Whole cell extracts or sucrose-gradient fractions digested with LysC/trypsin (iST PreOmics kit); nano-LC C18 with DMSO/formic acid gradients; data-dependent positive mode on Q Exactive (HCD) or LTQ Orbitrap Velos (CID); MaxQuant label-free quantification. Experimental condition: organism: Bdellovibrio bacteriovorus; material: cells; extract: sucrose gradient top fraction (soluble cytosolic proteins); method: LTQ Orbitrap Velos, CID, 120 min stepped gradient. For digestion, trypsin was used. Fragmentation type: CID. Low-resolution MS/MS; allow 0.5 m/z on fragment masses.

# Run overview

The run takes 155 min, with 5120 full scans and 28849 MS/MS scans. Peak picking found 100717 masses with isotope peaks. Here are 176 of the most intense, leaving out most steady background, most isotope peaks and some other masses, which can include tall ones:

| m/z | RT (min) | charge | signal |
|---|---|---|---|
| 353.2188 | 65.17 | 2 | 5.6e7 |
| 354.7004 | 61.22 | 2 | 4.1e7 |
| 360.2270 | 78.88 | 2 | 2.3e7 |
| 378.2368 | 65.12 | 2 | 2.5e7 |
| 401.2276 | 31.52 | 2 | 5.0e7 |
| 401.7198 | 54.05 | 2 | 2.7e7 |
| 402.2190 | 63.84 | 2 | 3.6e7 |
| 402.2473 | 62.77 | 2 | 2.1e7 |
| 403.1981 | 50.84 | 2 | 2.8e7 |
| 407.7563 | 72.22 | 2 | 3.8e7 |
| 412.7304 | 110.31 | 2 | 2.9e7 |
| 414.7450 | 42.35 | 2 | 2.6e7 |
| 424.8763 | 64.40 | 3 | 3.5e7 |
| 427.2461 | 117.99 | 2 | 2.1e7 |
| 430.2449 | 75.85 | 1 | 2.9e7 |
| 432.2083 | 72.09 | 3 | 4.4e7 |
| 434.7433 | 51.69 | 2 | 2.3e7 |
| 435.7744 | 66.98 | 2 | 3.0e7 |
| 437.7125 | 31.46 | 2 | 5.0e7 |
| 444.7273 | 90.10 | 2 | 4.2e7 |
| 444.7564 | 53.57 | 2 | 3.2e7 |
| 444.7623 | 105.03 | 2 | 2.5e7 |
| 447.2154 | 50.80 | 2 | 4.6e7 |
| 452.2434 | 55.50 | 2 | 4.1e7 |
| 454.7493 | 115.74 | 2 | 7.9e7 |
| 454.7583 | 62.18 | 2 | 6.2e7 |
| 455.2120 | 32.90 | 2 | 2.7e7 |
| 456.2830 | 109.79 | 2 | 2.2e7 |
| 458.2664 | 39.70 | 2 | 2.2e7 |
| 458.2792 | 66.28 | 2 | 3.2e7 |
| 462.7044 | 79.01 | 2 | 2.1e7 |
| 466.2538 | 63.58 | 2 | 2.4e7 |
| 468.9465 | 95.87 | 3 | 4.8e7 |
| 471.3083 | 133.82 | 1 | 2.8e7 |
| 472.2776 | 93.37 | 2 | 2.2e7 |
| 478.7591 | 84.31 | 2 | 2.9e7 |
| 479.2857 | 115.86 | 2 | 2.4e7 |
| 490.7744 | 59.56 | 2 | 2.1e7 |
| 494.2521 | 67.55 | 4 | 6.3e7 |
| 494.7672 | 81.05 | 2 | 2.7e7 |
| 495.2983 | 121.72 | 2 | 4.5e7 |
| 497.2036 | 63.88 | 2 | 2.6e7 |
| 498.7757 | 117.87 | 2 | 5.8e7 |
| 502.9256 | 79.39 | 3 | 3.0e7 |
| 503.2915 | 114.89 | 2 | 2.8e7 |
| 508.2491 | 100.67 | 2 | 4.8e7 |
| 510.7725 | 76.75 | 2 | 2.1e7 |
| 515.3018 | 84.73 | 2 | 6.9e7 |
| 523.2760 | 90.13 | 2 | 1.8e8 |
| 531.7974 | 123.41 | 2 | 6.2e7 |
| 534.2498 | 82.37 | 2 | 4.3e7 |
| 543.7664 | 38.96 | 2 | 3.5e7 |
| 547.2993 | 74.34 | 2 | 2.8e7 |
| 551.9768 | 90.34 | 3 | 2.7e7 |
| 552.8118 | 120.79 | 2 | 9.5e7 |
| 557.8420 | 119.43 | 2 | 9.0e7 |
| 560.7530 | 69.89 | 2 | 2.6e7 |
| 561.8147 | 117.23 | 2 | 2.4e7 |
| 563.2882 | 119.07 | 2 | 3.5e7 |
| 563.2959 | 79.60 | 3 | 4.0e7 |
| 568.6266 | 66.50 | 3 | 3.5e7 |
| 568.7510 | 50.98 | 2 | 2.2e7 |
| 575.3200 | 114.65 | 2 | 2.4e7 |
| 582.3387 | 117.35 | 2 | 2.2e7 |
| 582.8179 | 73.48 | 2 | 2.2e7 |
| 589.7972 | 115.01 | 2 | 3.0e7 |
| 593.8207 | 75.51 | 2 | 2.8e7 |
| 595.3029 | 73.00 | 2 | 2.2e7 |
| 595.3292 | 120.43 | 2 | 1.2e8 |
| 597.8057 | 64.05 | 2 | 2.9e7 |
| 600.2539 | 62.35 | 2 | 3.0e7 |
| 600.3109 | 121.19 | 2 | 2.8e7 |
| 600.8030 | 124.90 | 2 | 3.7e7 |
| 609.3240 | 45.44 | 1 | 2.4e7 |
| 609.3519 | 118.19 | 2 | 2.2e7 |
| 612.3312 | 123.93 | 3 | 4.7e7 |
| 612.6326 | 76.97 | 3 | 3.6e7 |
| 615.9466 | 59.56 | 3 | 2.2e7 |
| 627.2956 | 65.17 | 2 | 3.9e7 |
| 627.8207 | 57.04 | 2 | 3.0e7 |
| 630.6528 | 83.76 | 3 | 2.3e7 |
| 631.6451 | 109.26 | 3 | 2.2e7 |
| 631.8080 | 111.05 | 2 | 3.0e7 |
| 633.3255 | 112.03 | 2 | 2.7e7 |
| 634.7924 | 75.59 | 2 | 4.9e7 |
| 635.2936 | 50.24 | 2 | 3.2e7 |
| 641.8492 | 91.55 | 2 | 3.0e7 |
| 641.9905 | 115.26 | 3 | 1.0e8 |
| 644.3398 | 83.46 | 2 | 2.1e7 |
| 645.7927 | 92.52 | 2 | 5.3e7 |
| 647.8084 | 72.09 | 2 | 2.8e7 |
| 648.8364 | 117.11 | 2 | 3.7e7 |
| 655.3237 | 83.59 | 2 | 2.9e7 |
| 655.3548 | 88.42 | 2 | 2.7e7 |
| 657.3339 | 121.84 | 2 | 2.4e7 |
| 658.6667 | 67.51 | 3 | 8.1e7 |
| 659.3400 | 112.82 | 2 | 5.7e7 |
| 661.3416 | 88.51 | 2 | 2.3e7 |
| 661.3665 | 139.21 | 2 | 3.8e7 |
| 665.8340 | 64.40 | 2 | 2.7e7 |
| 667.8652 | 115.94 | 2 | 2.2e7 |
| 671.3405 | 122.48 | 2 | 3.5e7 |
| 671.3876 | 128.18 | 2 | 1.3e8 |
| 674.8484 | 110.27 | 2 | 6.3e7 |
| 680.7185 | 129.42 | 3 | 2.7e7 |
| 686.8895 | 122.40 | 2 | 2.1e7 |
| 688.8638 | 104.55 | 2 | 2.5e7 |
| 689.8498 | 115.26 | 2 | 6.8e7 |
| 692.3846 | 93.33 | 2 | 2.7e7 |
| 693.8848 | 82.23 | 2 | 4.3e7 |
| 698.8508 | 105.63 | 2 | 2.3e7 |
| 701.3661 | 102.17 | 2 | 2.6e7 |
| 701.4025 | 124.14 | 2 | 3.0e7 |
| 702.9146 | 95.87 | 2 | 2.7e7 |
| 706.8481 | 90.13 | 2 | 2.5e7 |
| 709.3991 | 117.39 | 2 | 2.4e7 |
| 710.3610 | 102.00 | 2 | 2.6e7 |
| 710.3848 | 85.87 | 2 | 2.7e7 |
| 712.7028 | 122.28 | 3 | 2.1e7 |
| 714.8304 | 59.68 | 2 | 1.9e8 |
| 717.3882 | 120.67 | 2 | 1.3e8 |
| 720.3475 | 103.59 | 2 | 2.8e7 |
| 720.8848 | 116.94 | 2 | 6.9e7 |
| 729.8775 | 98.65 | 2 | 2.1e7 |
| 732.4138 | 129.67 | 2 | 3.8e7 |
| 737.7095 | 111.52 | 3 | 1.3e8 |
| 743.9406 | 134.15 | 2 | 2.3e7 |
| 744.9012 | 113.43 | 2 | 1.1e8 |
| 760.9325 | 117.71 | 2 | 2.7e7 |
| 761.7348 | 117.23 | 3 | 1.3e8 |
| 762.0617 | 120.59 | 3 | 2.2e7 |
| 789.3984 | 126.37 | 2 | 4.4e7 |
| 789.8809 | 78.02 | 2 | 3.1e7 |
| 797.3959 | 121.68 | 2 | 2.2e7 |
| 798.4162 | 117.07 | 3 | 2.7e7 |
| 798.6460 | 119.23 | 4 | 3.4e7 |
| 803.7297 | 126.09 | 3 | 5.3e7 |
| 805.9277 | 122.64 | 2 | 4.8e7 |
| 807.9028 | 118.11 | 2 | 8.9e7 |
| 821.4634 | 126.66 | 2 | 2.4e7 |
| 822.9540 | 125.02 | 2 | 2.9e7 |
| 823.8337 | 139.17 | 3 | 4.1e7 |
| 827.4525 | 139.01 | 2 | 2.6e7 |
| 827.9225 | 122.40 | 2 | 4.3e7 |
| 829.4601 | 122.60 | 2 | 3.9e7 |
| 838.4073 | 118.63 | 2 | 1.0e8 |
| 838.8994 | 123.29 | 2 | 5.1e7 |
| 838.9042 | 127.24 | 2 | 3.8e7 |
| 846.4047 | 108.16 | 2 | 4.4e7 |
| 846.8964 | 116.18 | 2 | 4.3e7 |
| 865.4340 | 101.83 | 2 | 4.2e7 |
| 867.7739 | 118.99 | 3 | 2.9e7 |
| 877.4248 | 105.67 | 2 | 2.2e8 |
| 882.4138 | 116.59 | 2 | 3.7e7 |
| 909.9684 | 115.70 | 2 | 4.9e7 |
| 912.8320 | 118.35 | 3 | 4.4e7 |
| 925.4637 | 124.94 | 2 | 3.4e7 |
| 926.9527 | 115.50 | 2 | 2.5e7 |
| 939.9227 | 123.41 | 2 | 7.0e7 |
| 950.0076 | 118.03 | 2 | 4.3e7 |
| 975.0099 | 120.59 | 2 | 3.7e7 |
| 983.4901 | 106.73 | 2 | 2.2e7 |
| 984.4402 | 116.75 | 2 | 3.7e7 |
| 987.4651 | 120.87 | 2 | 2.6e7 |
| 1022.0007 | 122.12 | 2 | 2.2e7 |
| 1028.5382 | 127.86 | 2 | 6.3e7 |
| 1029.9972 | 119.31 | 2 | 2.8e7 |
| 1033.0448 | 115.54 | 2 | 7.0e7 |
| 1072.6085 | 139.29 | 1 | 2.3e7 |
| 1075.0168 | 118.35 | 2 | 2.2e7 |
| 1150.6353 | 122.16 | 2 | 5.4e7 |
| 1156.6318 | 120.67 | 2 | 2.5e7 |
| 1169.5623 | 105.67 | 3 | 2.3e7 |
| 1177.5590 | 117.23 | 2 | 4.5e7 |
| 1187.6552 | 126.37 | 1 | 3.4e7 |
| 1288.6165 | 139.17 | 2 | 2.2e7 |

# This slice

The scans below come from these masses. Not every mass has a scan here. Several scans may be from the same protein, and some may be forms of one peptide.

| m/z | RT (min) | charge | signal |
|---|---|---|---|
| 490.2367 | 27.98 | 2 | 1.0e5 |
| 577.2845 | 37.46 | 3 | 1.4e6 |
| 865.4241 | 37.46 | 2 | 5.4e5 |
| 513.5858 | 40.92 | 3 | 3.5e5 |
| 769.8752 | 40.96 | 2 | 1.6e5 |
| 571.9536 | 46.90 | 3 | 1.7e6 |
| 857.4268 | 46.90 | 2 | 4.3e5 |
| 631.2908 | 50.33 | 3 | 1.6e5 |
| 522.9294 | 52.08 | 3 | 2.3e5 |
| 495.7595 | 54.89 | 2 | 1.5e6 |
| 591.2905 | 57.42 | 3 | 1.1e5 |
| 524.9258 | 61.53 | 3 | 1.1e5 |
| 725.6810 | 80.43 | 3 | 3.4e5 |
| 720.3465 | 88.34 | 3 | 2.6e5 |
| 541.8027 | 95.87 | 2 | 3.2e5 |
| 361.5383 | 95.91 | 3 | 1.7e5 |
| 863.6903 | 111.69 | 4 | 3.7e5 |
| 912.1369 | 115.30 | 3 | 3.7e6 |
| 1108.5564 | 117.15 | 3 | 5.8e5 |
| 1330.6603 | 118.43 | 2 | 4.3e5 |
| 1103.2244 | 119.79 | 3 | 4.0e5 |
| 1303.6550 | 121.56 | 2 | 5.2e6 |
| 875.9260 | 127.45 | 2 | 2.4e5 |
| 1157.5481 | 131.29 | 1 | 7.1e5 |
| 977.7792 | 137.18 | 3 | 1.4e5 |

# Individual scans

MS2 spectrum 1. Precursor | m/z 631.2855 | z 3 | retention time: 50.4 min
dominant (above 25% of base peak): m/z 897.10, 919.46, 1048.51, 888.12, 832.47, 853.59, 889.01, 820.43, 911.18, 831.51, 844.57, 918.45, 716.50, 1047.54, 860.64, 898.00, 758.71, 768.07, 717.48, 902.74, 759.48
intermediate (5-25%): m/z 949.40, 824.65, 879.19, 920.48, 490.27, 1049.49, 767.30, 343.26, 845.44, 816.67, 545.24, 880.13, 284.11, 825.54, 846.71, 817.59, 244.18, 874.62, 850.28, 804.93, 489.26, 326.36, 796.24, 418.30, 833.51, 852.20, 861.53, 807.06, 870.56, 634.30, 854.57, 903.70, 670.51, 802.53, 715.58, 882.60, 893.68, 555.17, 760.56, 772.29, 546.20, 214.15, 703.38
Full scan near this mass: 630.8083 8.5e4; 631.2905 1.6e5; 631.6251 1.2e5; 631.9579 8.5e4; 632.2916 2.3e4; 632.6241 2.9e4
Peptide candidates: not identified

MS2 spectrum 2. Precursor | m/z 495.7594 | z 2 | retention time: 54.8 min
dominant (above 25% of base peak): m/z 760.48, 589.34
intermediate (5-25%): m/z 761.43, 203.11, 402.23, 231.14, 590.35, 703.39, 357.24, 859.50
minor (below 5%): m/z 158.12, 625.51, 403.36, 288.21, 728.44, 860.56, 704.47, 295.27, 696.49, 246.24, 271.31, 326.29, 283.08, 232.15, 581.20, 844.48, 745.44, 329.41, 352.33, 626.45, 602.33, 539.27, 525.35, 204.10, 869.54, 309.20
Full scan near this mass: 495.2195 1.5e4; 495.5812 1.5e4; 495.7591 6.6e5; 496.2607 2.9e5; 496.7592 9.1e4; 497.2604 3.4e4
Peptide candidates:
1. MVGNPVM[Oxidation]VK (confidence 99%)
Source protein: FecR protein domain-containing protein (Bd2642, Q6MJX4)
Annotation:
203.11 a2
231.14 b2
246.24 y2
288.21 b3
295.27 y5++
402.23 b4
403.36 b4 13C
589.34 y5
590.35 y5 13C
703.39 y6
704.47 y6 13C
728.44 b7-NH3
760.48 y7
761.43 y7 13C
844.48 b8
859.50 y8
860.56 y8 13C

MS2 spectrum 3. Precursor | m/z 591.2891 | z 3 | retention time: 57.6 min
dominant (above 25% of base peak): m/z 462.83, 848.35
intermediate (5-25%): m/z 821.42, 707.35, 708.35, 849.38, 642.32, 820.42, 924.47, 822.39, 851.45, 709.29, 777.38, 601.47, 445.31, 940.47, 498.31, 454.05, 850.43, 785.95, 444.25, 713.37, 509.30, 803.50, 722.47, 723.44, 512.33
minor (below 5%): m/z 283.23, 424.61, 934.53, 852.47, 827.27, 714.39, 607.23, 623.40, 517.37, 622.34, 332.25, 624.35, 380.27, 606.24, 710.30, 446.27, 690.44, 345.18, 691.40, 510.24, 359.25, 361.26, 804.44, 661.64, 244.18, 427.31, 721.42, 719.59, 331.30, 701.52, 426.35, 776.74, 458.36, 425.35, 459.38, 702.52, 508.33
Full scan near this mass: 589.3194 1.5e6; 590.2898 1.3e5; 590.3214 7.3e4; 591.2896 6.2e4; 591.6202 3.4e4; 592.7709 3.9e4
Peptide candidates: unassigned

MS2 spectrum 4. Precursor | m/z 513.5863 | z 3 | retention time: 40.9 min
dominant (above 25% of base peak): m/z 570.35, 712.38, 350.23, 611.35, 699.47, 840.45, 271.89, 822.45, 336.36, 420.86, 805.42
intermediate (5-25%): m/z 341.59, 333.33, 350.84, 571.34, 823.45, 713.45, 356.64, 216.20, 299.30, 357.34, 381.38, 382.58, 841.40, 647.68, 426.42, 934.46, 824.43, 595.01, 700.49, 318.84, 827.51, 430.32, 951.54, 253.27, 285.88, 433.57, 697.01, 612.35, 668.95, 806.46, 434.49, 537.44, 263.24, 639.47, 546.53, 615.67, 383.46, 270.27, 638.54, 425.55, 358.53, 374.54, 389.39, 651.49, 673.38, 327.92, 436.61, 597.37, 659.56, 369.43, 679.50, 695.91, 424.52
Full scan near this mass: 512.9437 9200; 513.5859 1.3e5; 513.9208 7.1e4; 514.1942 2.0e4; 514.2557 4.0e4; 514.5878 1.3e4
Peptide candidates:
1. IRSNVEQTYDGEK (confidence 99%)
Source protein: FecR protein domain-containing protein (Bd2642, Q6MJX4)
Annotation:
253.27 b2-NH3
270.27 b2
285.88 b5++
333.33 y3
350.23 b6++
356.64 y6++
357.34 b3
420.86 y7++
430.32 y4-H2O
537.44 b9-H2O++
546.53 b9++
570.35 b5
571.34 b5 13C
595.01 b10-H2O++
611.35 y5
612.35 y5 13C
697.01 b12++
699.47 b6
700.49 b6 13C
712.38 y6
827.51 b7
840.45 y7
841.40 y7 13C

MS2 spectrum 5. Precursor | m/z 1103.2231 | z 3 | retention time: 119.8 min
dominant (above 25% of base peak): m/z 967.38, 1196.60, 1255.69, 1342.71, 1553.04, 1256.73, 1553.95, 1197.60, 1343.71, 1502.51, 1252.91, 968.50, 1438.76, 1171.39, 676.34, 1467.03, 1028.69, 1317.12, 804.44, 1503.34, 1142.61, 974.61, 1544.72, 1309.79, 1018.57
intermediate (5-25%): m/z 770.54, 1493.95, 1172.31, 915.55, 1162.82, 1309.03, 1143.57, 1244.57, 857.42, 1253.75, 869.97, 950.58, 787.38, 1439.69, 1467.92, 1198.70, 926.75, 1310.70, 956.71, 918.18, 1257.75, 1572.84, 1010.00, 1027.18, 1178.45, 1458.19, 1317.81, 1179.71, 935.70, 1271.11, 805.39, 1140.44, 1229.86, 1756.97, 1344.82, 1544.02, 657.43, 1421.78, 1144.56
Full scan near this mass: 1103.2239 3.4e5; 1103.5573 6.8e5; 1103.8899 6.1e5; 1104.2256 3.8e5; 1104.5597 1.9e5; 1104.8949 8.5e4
Peptide candidates:
1. IVMSDRNVLNLSPDTTIEITQYQNDAATGK (confidence 99%)
Source protein: FecR protein domain-containing protein (Bd2642, Q6MJX4)
Annotation:
676.34 y7
787.38 y8-NH3
804.44 y8
805.39 y8 13C
869.97 b16-H2O++
915.55 b8
926.75 b17-H2O++ or y17-NH3++
935.70 b17++
967.38 y9
968.50 y9 13C
974.61 y18-H2O++
1027.18 y19++
1028.69 b9
1140.44 y21++
1142.61 b10
1143.57 b10 13C
1171.39 b21++
1196.60 y11
1197.60 y11 13C
1252.91 b22++
1255.69 b11
1256.73 b11 13C
1309.79 y12
1310.70 y12 13C
1317.12 b23++
1342.71 b12
1343.71 b12 13C
1421.78 b13-H2O
1438.76 y13
1439.69 y13 13C
1467.03 b26++
1502.51 b27++
1544.02 b28-H2O++
1553.04 b28++
1756.97 b16

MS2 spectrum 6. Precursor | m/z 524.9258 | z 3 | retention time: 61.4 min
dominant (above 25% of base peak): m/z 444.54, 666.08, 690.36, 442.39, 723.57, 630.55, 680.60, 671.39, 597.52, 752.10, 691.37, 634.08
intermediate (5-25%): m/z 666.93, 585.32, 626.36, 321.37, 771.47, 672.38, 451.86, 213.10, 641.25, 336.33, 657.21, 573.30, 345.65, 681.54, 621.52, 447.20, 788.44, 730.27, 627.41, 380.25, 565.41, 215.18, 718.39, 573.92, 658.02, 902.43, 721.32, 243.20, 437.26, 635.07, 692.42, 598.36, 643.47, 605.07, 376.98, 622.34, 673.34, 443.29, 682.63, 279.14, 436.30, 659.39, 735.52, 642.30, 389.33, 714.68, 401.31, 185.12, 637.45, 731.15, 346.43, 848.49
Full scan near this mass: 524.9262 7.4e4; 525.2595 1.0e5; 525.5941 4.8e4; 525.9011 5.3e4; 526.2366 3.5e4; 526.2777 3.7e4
Peptide candidates:
1. LEHGPHPDPWM[Oxidation]LK (confidence 99%)
Source protein: Polyphosphate kinase (ppk, Q6MP55)
Annotation:
215.18 a2
243.20 b2 or y2-NH3
336.33 b6++
345.65 y5++
380.25 b3
437.26 b4
442.39 b8++
444.54 y11+++
451.86 y7++
597.52 y10++
666.08 y11++
671.39 b6
690.36 y5
691.37 y5 13C
730.27 y12++
902.43 y7

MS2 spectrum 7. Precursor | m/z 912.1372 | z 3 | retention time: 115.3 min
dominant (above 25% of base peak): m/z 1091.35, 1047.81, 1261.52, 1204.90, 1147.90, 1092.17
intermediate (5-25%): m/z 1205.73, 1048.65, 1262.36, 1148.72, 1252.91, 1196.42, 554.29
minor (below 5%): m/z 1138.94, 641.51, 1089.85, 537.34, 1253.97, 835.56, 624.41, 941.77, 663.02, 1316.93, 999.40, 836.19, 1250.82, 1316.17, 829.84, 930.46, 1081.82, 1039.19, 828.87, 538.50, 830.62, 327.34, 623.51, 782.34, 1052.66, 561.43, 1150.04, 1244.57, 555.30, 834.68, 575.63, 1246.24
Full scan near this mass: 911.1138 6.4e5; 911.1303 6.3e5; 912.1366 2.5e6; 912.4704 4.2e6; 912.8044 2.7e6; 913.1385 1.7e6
Peptide candidates:
1. NVLNLSPDTTIEITQYQNDAATGKK (confidence 90%)
Source protein: FecR protein domain-containing protein (Bd2642, Q6MJX4)
Annotation:
537.34 b5-NH3
538.50 b5-NH3 13C
554.29 b5
555.30 b5 13C
624.41 b6-NH3
641.51 b6
663.02 y12++
941.77 y17++
1047.81 y19++
1091.35 y20++
1147.90 y21++
1196.42 y22-NH3++
1204.90 y22++
1261.52 y23++

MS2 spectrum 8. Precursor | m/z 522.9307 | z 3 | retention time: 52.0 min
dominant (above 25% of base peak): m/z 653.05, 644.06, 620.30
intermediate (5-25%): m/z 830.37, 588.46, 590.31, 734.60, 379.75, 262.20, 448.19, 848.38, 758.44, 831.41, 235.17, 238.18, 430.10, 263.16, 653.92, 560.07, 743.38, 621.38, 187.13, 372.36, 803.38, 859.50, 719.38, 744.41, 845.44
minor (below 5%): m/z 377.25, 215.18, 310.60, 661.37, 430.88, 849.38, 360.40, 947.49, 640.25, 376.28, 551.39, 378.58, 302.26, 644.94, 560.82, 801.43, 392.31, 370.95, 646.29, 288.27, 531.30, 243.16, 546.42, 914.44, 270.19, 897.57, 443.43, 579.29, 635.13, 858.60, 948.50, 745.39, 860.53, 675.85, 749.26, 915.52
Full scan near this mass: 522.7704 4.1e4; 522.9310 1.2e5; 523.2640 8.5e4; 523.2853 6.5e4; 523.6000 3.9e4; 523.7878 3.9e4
Peptide candidates:
1. VYEGDK[Carbamidomethyl]VVTAADSR (confidence 55%)
2. VYEGD[Carbamidomethyl]KVVTAADSR (confidence 15%)
The site of the modification is ambiguous.
Source protein: FecR protein domain-containing protein (Bd2642, Q6MJX4), if the peptide is right
Annotation under the best match:
235.17 a2
262.20 y2
377.25 y3
392.31 b3
448.19 y4
588.46 y11++
620.30 y6
621.38 y6 13C
653.05 y12++
719.38 y7
734.60 y13++
749.26 b6
830.37 b7-H2O
831.41 b7-H2O 13C
848.38 b7
849.38 b7 13C
947.49 b8
948.50 b8 13C

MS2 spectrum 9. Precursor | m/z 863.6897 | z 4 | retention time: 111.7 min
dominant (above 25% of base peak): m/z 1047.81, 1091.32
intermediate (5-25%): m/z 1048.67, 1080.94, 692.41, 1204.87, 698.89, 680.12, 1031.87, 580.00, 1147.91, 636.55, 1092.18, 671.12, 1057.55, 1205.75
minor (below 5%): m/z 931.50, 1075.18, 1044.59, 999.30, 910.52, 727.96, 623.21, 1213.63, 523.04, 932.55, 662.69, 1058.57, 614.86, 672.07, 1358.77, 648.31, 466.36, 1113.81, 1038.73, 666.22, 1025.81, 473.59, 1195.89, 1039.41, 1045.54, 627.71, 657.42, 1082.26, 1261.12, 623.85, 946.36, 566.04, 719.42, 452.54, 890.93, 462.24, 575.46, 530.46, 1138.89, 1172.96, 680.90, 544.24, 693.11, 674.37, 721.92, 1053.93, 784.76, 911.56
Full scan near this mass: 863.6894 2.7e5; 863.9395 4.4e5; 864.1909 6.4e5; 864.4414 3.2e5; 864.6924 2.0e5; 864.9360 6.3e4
Relative to scan 7, the neutral mass is about 717.34 Da heavier. The peaks in common include scan 7's y19++, y20++, y21++ and y22++. Moved by the same mass: that scan's b6 to 1358.77 (b12 here).
Peptide candidates:
1. IVM[Oxidation]SDRNVLNLSPDTTIEITQYQNDAATGKK (confidence 99%)
Source protein: FecR protein domain-containing protein (Bd2642, Q6MJX4)
Annotation:
466.36 b8++
523.04 b9++
580.00 b10++
636.55 b11++
680.12 b12++
698.89 y19+++
931.50 b8
1031.87 y28+++
1044.59 b9
1045.54 b9 13C
1047.81 y19++
1080.94 y29+++
1091.32 y20++
1113.81 y30+++
1147.91 y21++
1204.87 y22++
1358.77 b12

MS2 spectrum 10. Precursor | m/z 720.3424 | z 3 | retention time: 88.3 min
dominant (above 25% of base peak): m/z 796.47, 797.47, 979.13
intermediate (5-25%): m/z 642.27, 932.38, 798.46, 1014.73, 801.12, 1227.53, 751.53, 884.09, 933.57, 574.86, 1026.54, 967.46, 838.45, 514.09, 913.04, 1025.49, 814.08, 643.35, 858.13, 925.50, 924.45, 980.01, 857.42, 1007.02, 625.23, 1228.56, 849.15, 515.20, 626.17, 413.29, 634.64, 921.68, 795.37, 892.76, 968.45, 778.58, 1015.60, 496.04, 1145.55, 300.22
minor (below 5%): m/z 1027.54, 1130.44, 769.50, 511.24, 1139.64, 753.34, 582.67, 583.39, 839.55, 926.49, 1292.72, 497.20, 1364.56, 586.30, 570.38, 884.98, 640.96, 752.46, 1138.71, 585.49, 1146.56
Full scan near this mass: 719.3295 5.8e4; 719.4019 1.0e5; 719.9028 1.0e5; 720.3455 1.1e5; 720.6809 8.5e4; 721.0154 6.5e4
Peptide candidates:
1. MADQLVHHPYESFAASVEK (confidence 99%)
Source protein: Polyphosphate kinase (ppk, Q6MP55)
Annotation:
586.30 y6-H2O
751.53 y13++ or y7
769.50 b13-H2O++
778.58 b13++
795.37 b7
801.12 y14++
814.08 b14++
838.45 y8
839.55 y8 13C
857.42 y15++
884.09 b16-H2O++
921.68 y16++
932.38 b8
933.57 b8 13C
967.46 y9
968.45 y9 13C
979.13 y17++
1007.02 b18++
1014.73 y18++
1130.44 y10
1227.53 y11
1228.56 y11 13C
1364.56 y12

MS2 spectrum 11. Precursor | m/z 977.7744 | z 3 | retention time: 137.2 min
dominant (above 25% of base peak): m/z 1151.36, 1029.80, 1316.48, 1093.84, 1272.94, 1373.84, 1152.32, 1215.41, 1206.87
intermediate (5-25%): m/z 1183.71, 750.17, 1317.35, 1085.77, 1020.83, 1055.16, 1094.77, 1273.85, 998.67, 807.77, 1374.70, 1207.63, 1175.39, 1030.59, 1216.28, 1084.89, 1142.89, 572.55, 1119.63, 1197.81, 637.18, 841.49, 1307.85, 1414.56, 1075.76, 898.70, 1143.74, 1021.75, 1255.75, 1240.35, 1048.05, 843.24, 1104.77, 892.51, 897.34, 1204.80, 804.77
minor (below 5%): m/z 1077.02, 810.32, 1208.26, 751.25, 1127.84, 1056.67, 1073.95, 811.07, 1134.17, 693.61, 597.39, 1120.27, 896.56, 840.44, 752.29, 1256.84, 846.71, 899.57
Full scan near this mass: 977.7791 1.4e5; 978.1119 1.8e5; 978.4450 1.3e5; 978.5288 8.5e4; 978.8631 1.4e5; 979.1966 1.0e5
Peptide candidates:
1. NADSDQDQEDAEDLLEAIEEELRQR (confidence 99%)
Source protein: Polyphosphate kinase (ppk, Q6MP55)
Annotation:
572.55 y4 or y9++
637.18 y10++
750.17 y12++
807.77 y13++
1029.80 y17++
1093.84 y18++
1151.36 y19++
1215.41 y20++
1272.94 y21++ or y10
1316.48 y22++
1373.84 y23++

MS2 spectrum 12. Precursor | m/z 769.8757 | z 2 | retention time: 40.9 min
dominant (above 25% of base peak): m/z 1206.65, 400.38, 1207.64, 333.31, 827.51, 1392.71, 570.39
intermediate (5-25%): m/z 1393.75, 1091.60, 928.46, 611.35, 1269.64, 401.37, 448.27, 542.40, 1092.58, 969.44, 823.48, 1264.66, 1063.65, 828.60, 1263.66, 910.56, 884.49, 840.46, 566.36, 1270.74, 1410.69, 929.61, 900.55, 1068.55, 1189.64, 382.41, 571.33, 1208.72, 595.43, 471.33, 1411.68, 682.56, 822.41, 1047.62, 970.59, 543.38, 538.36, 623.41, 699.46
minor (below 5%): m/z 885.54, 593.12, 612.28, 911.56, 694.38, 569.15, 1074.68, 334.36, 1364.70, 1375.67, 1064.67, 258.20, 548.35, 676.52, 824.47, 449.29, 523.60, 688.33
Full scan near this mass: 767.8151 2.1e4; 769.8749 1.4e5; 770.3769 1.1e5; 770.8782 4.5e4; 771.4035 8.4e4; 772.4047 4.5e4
Same neutral mass as scan 4, in a different charge state and at about the same time. Recurring here: that scan's b5, b6, b7, y3, y5 and y7.
Peptide candidates:
1. IRSNVEQTYDGEK (confidence 99%)
Source protein: FecR protein domain-containing protein (Bd2642, Q6MJX4)
Annotation:
258.20 y2-H2O
333.31 y3
448.27 y4
449.29 y4 13C
471.33 b4
542.40 a5
570.39 b5
571.33 b5 13C
611.35 y5
612.28 y5 13C
682.56 b6-NH3
694.38 y6-H2O
699.46 b6
822.41 y7-H2O
823.48 y7-NH3
824.47 y7-NH3 13C
827.51 b7
828.60 b7 13C
840.46 y7
900.55 a8
910.56 b8-H2O
928.46 b8
929.61 b8 13C
969.44 y8
970.59 y8 13C
1063.65 a9
1068.55 y9
1074.68 b9-NH3
1091.60 b9
1092.58 b9 13C
1189.64 b10-NH3
1206.65 b10
1207.64 b10 13C
1263.66 b11
1269.64 y11
1270.74 y11 13C
1364.70 a12
1375.67 b12-NH3
1392.71 b12
1393.75 b12 13C

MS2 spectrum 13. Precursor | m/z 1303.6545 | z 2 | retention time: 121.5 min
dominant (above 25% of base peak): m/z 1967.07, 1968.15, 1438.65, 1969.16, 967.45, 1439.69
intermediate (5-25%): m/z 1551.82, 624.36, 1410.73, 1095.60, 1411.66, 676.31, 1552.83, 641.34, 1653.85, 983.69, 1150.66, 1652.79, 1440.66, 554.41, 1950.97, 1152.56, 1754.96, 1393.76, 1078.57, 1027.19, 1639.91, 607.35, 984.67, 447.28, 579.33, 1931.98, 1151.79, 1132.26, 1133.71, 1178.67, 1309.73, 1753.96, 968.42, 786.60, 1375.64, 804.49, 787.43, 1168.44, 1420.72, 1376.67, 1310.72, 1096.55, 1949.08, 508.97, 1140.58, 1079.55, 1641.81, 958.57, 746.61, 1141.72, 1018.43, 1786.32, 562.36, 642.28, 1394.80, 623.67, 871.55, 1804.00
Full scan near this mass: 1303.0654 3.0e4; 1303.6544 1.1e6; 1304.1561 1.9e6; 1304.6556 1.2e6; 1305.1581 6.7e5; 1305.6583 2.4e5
Against scan 7, the neutral mass is about 128.10 Da lighter. The peaks in common include scan 7's b5 and b6. Moved by the same mass, divided by the ion's charge: that scan's y19++ to 983.69 (y18++ here), y20++ to 1027.19 (y19++ here).
Peptide candidates:
1. NVLNLSPDTTIEITQYQNDAATGK (confidence 99%)
Source protein: FecR protein domain-containing protein (Bd2642, Q6MJX4)
Annotation:
447.28 y5
554.41 b5
562.36 y6
624.36 b6-NH3
641.34 b6
642.28 b6 13C
676.31 y7
804.49 y8
967.45 y9
968.42 y9 13C
983.69 y18++
1027.19 y19++
1095.60 y10
1096.55 y10 13C
1150.66 b11-H2O
1151.79 b11-H2O 13C
1309.73 y12
1310.72 y12 13C
1393.76 b13-NH3
1394.80 b13-NH3 13C
1410.73 b13
1411.66 b13 13C
1420.72 y13-H2O
1438.65 y13
1439.69 y13 13C
1551.82 y14
1552.83 y14 13C
1639.91 b15
1652.79 y15
1653.85 y15 13C
1753.96 y16

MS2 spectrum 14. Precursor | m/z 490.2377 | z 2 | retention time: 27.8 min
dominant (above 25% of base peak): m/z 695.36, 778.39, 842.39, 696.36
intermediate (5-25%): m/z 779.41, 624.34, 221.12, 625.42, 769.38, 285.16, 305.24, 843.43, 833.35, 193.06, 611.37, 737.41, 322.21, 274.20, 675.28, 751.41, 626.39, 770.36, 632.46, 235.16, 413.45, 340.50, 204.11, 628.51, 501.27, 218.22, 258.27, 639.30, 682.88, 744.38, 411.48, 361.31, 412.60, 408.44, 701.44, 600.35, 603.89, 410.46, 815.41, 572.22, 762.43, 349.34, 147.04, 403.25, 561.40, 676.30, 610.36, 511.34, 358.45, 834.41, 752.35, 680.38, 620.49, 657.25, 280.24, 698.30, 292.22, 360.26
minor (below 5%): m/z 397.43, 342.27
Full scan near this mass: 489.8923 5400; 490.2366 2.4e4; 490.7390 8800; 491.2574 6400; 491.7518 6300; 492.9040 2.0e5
Peptide candidates:
1. HM[Oxidation]AYGVSAK (confidence 99%)
Source protein: Polyphosphate kinase (ppk, Q6MP55)
Annotation:
147.04 y1
218.22 y2
285.16 b2
305.24 y3
501.27 b4-H2O
624.34 y6
657.25 b6-H2O
675.28 b6
676.30 b6 13C
695.36 y7
696.36 y7 13C
744.38 b7-H2O
762.43 b7
815.41 b8-H2O
833.35 b8
834.41 b8 13C
842.39 y8
843.43 y8 13C

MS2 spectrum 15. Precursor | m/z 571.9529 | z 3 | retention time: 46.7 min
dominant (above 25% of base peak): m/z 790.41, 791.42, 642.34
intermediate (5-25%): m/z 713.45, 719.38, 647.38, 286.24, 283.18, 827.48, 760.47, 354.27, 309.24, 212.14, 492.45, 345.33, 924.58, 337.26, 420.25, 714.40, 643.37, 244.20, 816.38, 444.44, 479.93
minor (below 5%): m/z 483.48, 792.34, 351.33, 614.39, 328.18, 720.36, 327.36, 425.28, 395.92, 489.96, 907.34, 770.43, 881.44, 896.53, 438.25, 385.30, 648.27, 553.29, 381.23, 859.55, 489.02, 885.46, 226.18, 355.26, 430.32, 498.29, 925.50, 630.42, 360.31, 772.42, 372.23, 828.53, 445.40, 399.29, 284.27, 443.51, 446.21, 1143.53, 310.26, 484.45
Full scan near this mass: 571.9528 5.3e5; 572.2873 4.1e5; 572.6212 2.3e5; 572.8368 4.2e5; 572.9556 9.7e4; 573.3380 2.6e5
Peptide candidates:
1. KGEMTTAAPNAAPETPK (confidence 99%)
Source protein: FecR protein domain-containing protein (Bd2642, Q6MJX4)
Annotation:
226.18 y2-H2O
244.20 y2
286.24 y5++
328.18 y3-NH3
345.33 y3
360.31 b7++
395.92 b8++
444.44 b9++
492.45 b10-H2O++
498.29 y10++
553.29 y5-H2O
630.42 b6-H2O
642.34 y6
643.37 y6 13C
713.45 y7
714.40 y7 13C
719.38 b7
720.36 b7 13C
772.42 b8-H2O
790.41 b8
791.42 b8 13C
827.48 y8
828.53 y8 13C
924.58 y9
925.50 y9 13C
1143.53 b12

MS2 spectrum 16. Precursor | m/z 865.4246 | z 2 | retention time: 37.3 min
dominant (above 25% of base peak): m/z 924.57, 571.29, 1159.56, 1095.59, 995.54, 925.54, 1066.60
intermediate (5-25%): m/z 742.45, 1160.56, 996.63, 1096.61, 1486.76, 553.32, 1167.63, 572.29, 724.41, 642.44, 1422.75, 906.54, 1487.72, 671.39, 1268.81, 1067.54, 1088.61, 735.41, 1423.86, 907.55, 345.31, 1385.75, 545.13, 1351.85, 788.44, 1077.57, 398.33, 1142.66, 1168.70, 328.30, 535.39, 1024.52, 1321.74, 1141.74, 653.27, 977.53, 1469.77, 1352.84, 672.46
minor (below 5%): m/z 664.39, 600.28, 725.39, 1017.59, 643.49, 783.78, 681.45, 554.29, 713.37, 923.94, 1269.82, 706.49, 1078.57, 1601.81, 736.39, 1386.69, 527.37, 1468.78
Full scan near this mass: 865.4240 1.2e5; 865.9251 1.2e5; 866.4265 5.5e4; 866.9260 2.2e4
Against scan 15, this peptide measures about 16.00 Da heavier. Recurring here: that scan's y3, y6, y7 and y9. Shifted by that mass: scan 15's b7 to 735.41, b12 to 1159.56.
Peptide candidates:
1. KGEM[Oxidation]TTAAPNAAPETPK (confidence 99%)
Source protein: FecR protein domain-containing protein (Bd2642, Q6MJX4)
Annotation:
328.30 y3-NH3
345.31 y3
535.39 a5
553.32 y5-H2O
571.29 y5
572.29 y5 13C
642.44 y6
643.49 y6 13C
664.39 b6
713.37 y7
735.41 b7
736.39 b7 13C
788.44 b8-H2O
906.54 y9-H2O
924.57 y9
925.54 y9 13C
977.53 y10-H2O
995.54 y10
996.63 y10 13C
1017.59 b10
1066.60 y11
1067.54 y11 13C
1088.61 b11
1141.74 b12-H2O
1142.66 b12-NH3
1159.56 b12
1160.56 b12 13C
1167.63 y12
1168.70 y12 13C
1268.81 y13
1269.82 y13 13C
1385.75 b14
1386.69 b14 13C
1468.78 b15-H2O
1469.77 b15-NH3
1486.76 b15
1487.72 b15 13C
1601.81 y16

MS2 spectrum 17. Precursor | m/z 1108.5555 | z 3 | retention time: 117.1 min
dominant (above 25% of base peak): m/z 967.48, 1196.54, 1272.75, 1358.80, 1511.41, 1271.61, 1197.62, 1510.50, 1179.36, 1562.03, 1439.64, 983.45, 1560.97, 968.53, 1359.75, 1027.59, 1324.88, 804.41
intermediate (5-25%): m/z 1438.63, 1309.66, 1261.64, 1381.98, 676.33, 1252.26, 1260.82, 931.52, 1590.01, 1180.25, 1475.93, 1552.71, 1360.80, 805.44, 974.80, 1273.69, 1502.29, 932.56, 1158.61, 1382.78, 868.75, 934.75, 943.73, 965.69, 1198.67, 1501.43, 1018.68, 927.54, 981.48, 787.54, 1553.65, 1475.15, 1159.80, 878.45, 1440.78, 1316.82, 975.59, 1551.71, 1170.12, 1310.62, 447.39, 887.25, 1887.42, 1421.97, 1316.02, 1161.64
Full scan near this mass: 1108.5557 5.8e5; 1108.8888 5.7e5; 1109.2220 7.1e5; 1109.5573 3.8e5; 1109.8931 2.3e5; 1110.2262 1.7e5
Relative to scan 5, the neutral mass is about 16.00 Da heavier. Recurring here: scan 5's y7, y8, y9, y11, y12 and y13. Shifted by that mass, divided by the ion's charge: that scan's b8 to 931.52, b10 to 1158.61, b11 to 1271.61, b12 to 1358.80, b17++ to 943.73.
Peptide candidates:
1. IVM[Oxidation]SDRNVLNLSPDTTIEITQYQNDAATGK (confidence 99%)
Source protein: FecR protein domain-containing protein (Bd2642, Q6MJX4)
Annotation:
676.33 y7
804.41 y8
805.44 y8 13C
887.25 b16++
931.52 b8
943.73 b17++
967.48 y9
968.53 y9 13C
983.45 y18++
1158.61 b10
1159.80 b10 13C
1170.12 b21-H2O++
1179.36 b21++
1196.54 y11
1197.62 y11 13C
1260.82 b22++
1271.61 b11
1309.66 y12
1310.62 y12 13C
1324.88 b23++
1358.80 b12
1359.75 b12 13C
1381.98 y25++ or b24++
1438.63 y13
1439.64 y26++ or b25++
1475.15 b26++
1501.43 b27-H2O++
1510.50 b27++
1551.71 y14
1560.97 b28++

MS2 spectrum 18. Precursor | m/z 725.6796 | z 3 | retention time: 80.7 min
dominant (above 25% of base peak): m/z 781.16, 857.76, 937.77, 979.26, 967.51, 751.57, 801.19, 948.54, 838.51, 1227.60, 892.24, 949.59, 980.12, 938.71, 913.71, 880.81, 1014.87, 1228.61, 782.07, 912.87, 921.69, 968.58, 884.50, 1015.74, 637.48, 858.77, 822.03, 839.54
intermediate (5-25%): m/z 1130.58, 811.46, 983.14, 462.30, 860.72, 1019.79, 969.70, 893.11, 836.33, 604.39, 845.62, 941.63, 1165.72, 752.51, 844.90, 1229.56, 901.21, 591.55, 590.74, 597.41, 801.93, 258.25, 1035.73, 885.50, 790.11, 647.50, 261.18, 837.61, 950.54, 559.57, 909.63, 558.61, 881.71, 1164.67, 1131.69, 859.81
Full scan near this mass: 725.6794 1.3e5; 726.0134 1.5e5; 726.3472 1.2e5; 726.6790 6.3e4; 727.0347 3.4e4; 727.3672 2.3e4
Compared with scan 10, this peptide measures about 16.01 Da heavier. Shared peaks include that scan's y8, y9, y10, y11, y14++, y16++ and y17++. Moved by the same mass, divided by the ion's charge: that scan's b7 to 811.46, b8 to 948.54, b14++ to 822.03.
Peptide candidates:
1. M[Oxidation]ADQLVHHPYESFAASVEK (confidence 99%)
Source protein: Polyphosphate kinase (ppk, Q6MP55)
Annotation:
258.25 y2-H2O
462.30 y4
604.39 y6
751.57 y13++ or y7
801.19 y14++
811.46 b7
822.03 b14++
838.51 y8
839.54 y8 13C
857.76 y15++ or b15++
901.21 b16++
921.69 y16++
941.63 b17-H2O++
948.54 b8
949.59 b8 13C
967.51 y9
968.58 y9 13C
979.26 y17++
1014.87 y18++ or b18++
1130.58 y10
1131.69 y10 13C
1227.60 y11
1228.61 y11 13C

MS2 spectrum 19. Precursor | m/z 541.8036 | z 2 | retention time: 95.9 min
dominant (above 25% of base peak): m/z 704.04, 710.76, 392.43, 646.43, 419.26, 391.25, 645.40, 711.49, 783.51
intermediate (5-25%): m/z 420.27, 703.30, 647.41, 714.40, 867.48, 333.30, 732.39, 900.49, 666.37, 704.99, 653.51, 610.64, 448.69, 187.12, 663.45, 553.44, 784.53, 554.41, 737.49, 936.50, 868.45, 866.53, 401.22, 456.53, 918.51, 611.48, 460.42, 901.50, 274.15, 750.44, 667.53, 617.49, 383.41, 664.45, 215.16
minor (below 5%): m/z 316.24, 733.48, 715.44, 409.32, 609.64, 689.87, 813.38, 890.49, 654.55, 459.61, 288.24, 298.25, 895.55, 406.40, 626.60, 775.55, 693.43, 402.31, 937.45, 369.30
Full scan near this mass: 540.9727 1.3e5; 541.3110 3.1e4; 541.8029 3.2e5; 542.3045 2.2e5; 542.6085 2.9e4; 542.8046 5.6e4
Peptide candidates:
1. EGIHLLSWK (confidence 99%)
Source protein: Polyphosphate kinase (ppk, Q6MP55)
Annotation:
187.12 b2
316.24 y2-NH3
333.30 y2
392.43 y6++
419.26 b4-H2O
420.27 y3
645.40 b6-H2O
646.43 y5
647.41 y5 13C
663.45 b6
664.45 b6 13C
732.39 b7-H2O
733.48 b7-H2O 13C
750.44 b7
783.51 y6
784.53 y6 13C
918.51 b8-H2O
936.50 b8
937.45 b8 13C

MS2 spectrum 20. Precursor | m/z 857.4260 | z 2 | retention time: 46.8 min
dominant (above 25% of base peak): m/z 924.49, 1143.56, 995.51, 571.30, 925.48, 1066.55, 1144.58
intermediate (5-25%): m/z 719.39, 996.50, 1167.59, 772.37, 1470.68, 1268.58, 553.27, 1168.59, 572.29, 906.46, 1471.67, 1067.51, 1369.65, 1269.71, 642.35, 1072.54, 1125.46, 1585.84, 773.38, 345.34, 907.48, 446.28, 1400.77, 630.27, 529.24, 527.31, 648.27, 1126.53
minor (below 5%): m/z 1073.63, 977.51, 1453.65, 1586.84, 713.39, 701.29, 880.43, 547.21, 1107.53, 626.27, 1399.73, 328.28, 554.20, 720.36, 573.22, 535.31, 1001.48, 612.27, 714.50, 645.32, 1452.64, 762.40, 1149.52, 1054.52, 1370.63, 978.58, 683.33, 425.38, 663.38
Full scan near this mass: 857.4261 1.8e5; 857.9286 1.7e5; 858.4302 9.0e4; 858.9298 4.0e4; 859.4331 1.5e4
Same neutral mass as scan 15, at another charge and at about the same time. The peaks in common include scan 15's b7, b12, y3, y6, y7 and y9.
Peptide candidates:
1. KGEMTTAAPNAAPETPK (confidence 99%)
Source protein: FecR protein domain-containing protein (Bd2642, Q6MJX4)
Annotation:
328.28 y3-NH3
345.34 y3
446.28 b4
529.24 b5-H2O
547.21 b5
553.27 y5-H2O
571.30 y5
572.29 y5 13C
630.27 b6-H2O
642.35 y6
648.27 b6
701.29 b7-H2O
713.39 y7
719.39 b7
720.36 b7 13C
762.40 a8
772.37 b8-H2O
906.46 y9-H2O
924.49 y9
925.48 y9 13C
977.51 y10-H2O
995.51 y10
996.50 y10 13C
1001.48 b10
1054.52 b11-H2O
1066.55 y11
1067.51 y11 13C
1072.54 b11
1073.63 b11 13C
1125.46 b12-H2O
1143.56 b12
1144.58 b12 13C
1149.52 y12-H2O
1167.59 y12
1168.59 y12 13C
1268.58 y13
1269.71 y13 13C
1369.65 b14
1370.63 b14 13C
1399.73 y14
1452.64 b15-H2O
1453.65 b15-NH3
1470.68 b15
1471.67 b15 13C
1585.84 y16
1586.84 y16 13C

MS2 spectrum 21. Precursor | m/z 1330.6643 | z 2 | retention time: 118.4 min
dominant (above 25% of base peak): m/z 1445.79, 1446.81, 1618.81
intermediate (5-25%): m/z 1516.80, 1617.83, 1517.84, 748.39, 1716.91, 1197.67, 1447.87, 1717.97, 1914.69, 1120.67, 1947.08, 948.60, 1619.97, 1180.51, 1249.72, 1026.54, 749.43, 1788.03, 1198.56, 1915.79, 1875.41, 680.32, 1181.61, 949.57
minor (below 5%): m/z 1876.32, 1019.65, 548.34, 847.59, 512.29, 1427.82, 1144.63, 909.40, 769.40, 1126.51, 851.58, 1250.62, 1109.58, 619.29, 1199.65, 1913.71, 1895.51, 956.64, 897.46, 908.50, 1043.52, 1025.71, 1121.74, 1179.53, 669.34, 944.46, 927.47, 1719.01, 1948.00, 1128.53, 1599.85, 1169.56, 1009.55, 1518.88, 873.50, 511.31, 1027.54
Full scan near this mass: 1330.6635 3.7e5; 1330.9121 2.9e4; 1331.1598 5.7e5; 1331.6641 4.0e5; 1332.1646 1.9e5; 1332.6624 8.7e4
Peptide candidates:
1. QIDGDSVASAVTAPVETATVEAGTNTR (confidence 99%)
Source protein: FecR protein domain-containing protein (Bd2642, Q6MJX4)
Annotation:
511.31 b5-H2O
512.29 b5-NH3
548.34 y5
619.29 y6
748.39 y7
749.43 y7 13C
769.40 b8-NH3
847.59 y8
873.50 b9
927.47 b10-NH3
944.46 b10
948.60 y9
949.57 y9 13C
1019.65 y10
1025.71 b11-H2O
1026.54 b11-NH3
1027.54 b11-NH3 13C
1043.52 b11
1120.67 y11
1121.74 y11 13C
1144.63 b12
1197.67 b13-H2O
1249.72 y12
1250.62 y12 13C
1427.82 y14-H2O
1445.79 y14
1446.81 y14 13C
1516.80 y15
1517.84 y15 13C
1599.85 y16-H2O
1617.83 y16
1716.91 y17
1717.97 y17 13C
1788.03 y18

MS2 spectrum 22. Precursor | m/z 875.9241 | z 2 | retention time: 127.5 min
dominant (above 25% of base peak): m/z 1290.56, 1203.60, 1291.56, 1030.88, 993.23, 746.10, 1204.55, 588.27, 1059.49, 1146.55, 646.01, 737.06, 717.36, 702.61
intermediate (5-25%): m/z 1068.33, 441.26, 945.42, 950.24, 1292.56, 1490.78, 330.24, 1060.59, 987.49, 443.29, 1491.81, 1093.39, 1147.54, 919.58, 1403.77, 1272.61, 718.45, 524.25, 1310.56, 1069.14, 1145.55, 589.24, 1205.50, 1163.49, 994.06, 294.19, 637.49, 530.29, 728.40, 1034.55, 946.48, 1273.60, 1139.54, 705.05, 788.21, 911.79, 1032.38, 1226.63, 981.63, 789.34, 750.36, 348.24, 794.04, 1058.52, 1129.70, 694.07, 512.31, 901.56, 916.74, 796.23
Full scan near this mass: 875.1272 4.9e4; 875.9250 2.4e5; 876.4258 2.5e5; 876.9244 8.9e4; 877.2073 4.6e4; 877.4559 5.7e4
Peptide candidates:
1. FLSISGSNLDEFFM[Oxidation]K (confidence 99%)
Source protein: Polyphosphate kinase (ppk, Q6MP55)
Annotation:
294.19 y2
330.24 b3-H2O
348.24 b3
441.26 y3
443.29 b4-H2O
530.29 b5-H2O
588.27 y4
589.24 y4 13C
646.01 y11++
702.61 y12++
717.36 y5
718.45 y5 13C
737.06 y13-H2O++
746.10 y13++
901.56 b9-H2O
919.58 b9
945.42 y7
946.48 y7 13C
1034.55 b10
1059.49 y8
1060.59 y8 13C
1129.70 y9-NH3
1145.55 b11-H2O
1146.55 y9
1147.54 y9 13C
1163.49 b11
1203.60 y10
1204.55 y10 13C
1272.61 y11-H2O
1290.56 y11
1291.56 y11 13C
1310.56 b12
1403.77 y12
1490.78 y13
1491.81 y13 13C

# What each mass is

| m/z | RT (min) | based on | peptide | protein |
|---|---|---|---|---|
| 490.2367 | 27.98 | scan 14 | HM[Oxidation]AYGVSAK | ppk |
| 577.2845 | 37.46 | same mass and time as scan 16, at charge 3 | KGEM[Oxidation]TTAAPNAAPETPK | FecR protein domain-containing protein (Q6MJX4) |
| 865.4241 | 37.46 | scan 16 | KGEM[Oxidation]TTAAPNAAPETPK | FecR protein domain-containing protein (Q6MJX4) |
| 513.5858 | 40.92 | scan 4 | IRSNVEQTYDGEK | FecR protein domain-containing protein (Q6MJX4) |
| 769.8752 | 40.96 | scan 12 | IRSNVEQTYDGEK | FecR protein domain-containing protein (Q6MJX4) |
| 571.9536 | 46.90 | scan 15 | KGEMTTAAPNAAPETPK | FecR protein domain-containing protein (Q6MJX4) |
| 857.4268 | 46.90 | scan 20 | KGEMTTAAPNAAPETPK | FecR protein domain-containing protein (Q6MJX4) |
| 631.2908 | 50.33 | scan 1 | unknown | - |
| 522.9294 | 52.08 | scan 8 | VYEGDK[Carbamidomethyl]VVTAADSR (uncertain) | FecR protein domain-containing protein (Q6MJX4), if the peptide is right |
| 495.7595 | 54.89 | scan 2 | MVGNPVM[Oxidation]VK | FecR protein domain-containing protein (Q6MJX4) |
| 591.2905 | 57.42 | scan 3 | unknown | - |
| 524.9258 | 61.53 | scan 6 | LEHGPHPDPWM[Oxidation]LK | ppk |
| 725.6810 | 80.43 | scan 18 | M[Oxidation]ADQLVHHPYESFAASVEK | ppk |
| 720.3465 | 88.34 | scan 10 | MADQLVHHPYESFAASVEK | ppk |
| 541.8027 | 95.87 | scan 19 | EGIHLLSWK | ppk |
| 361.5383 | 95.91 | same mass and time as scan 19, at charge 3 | EGIHLLSWK | ppk |
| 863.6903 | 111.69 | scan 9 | IVM[Oxidation]SDRNVLNLSPDTTIEITQYQNDAATGKK | FecR protein domain-containing protein (Q6MJX4) |
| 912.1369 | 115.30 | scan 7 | NVLNLSPDTTIEITQYQNDAATGKK | FecR protein domain-containing protein (Q6MJX4) |
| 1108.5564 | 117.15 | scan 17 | IVM[Oxidation]SDRNVLNLSPDTTIEITQYQNDAATGK | FecR protein domain-containing protein (Q6MJX4) |
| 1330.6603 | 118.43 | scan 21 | QIDGDSVASAVTAPVETATVEAGTNTR | FecR protein domain-containing protein (Q6MJX4) |
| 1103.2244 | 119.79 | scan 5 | IVMSDRNVLNLSPDTTIEITQYQNDAATGK | FecR protein domain-containing protein (Q6MJX4) |
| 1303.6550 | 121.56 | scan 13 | NVLNLSPDTTIEITQYQNDAATGK | FecR protein domain-containing protein (Q6MJX4) |
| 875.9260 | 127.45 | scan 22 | FLSISGSNLDEFFM[Oxidation]K | ppk |
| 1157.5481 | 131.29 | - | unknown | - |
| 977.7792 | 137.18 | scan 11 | NADSDQDQEDAEDLLEAIEEELRQR | ppk |

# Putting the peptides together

- Scans 2, 4, 5, 7, 9, 12, 13, 15, 16, 17, 20 and 21: 8 peptides of FecR protein domain-containing protein (Bd2642, Q6MJX4). These scans cover residues 66-96, 107-119, 169-194 and 203-229 of its 305 residues. Scan 8 may belong here too.
- Scans 6, 10, 11, 14, 18, 19 and 22: 6 peptides of Polyphosphate kinase (ppk, Q6MP55). These scans cover residues 65-79, 87-95, 135-143, 255-279, 287-299 and 361-379 of its 726 residues.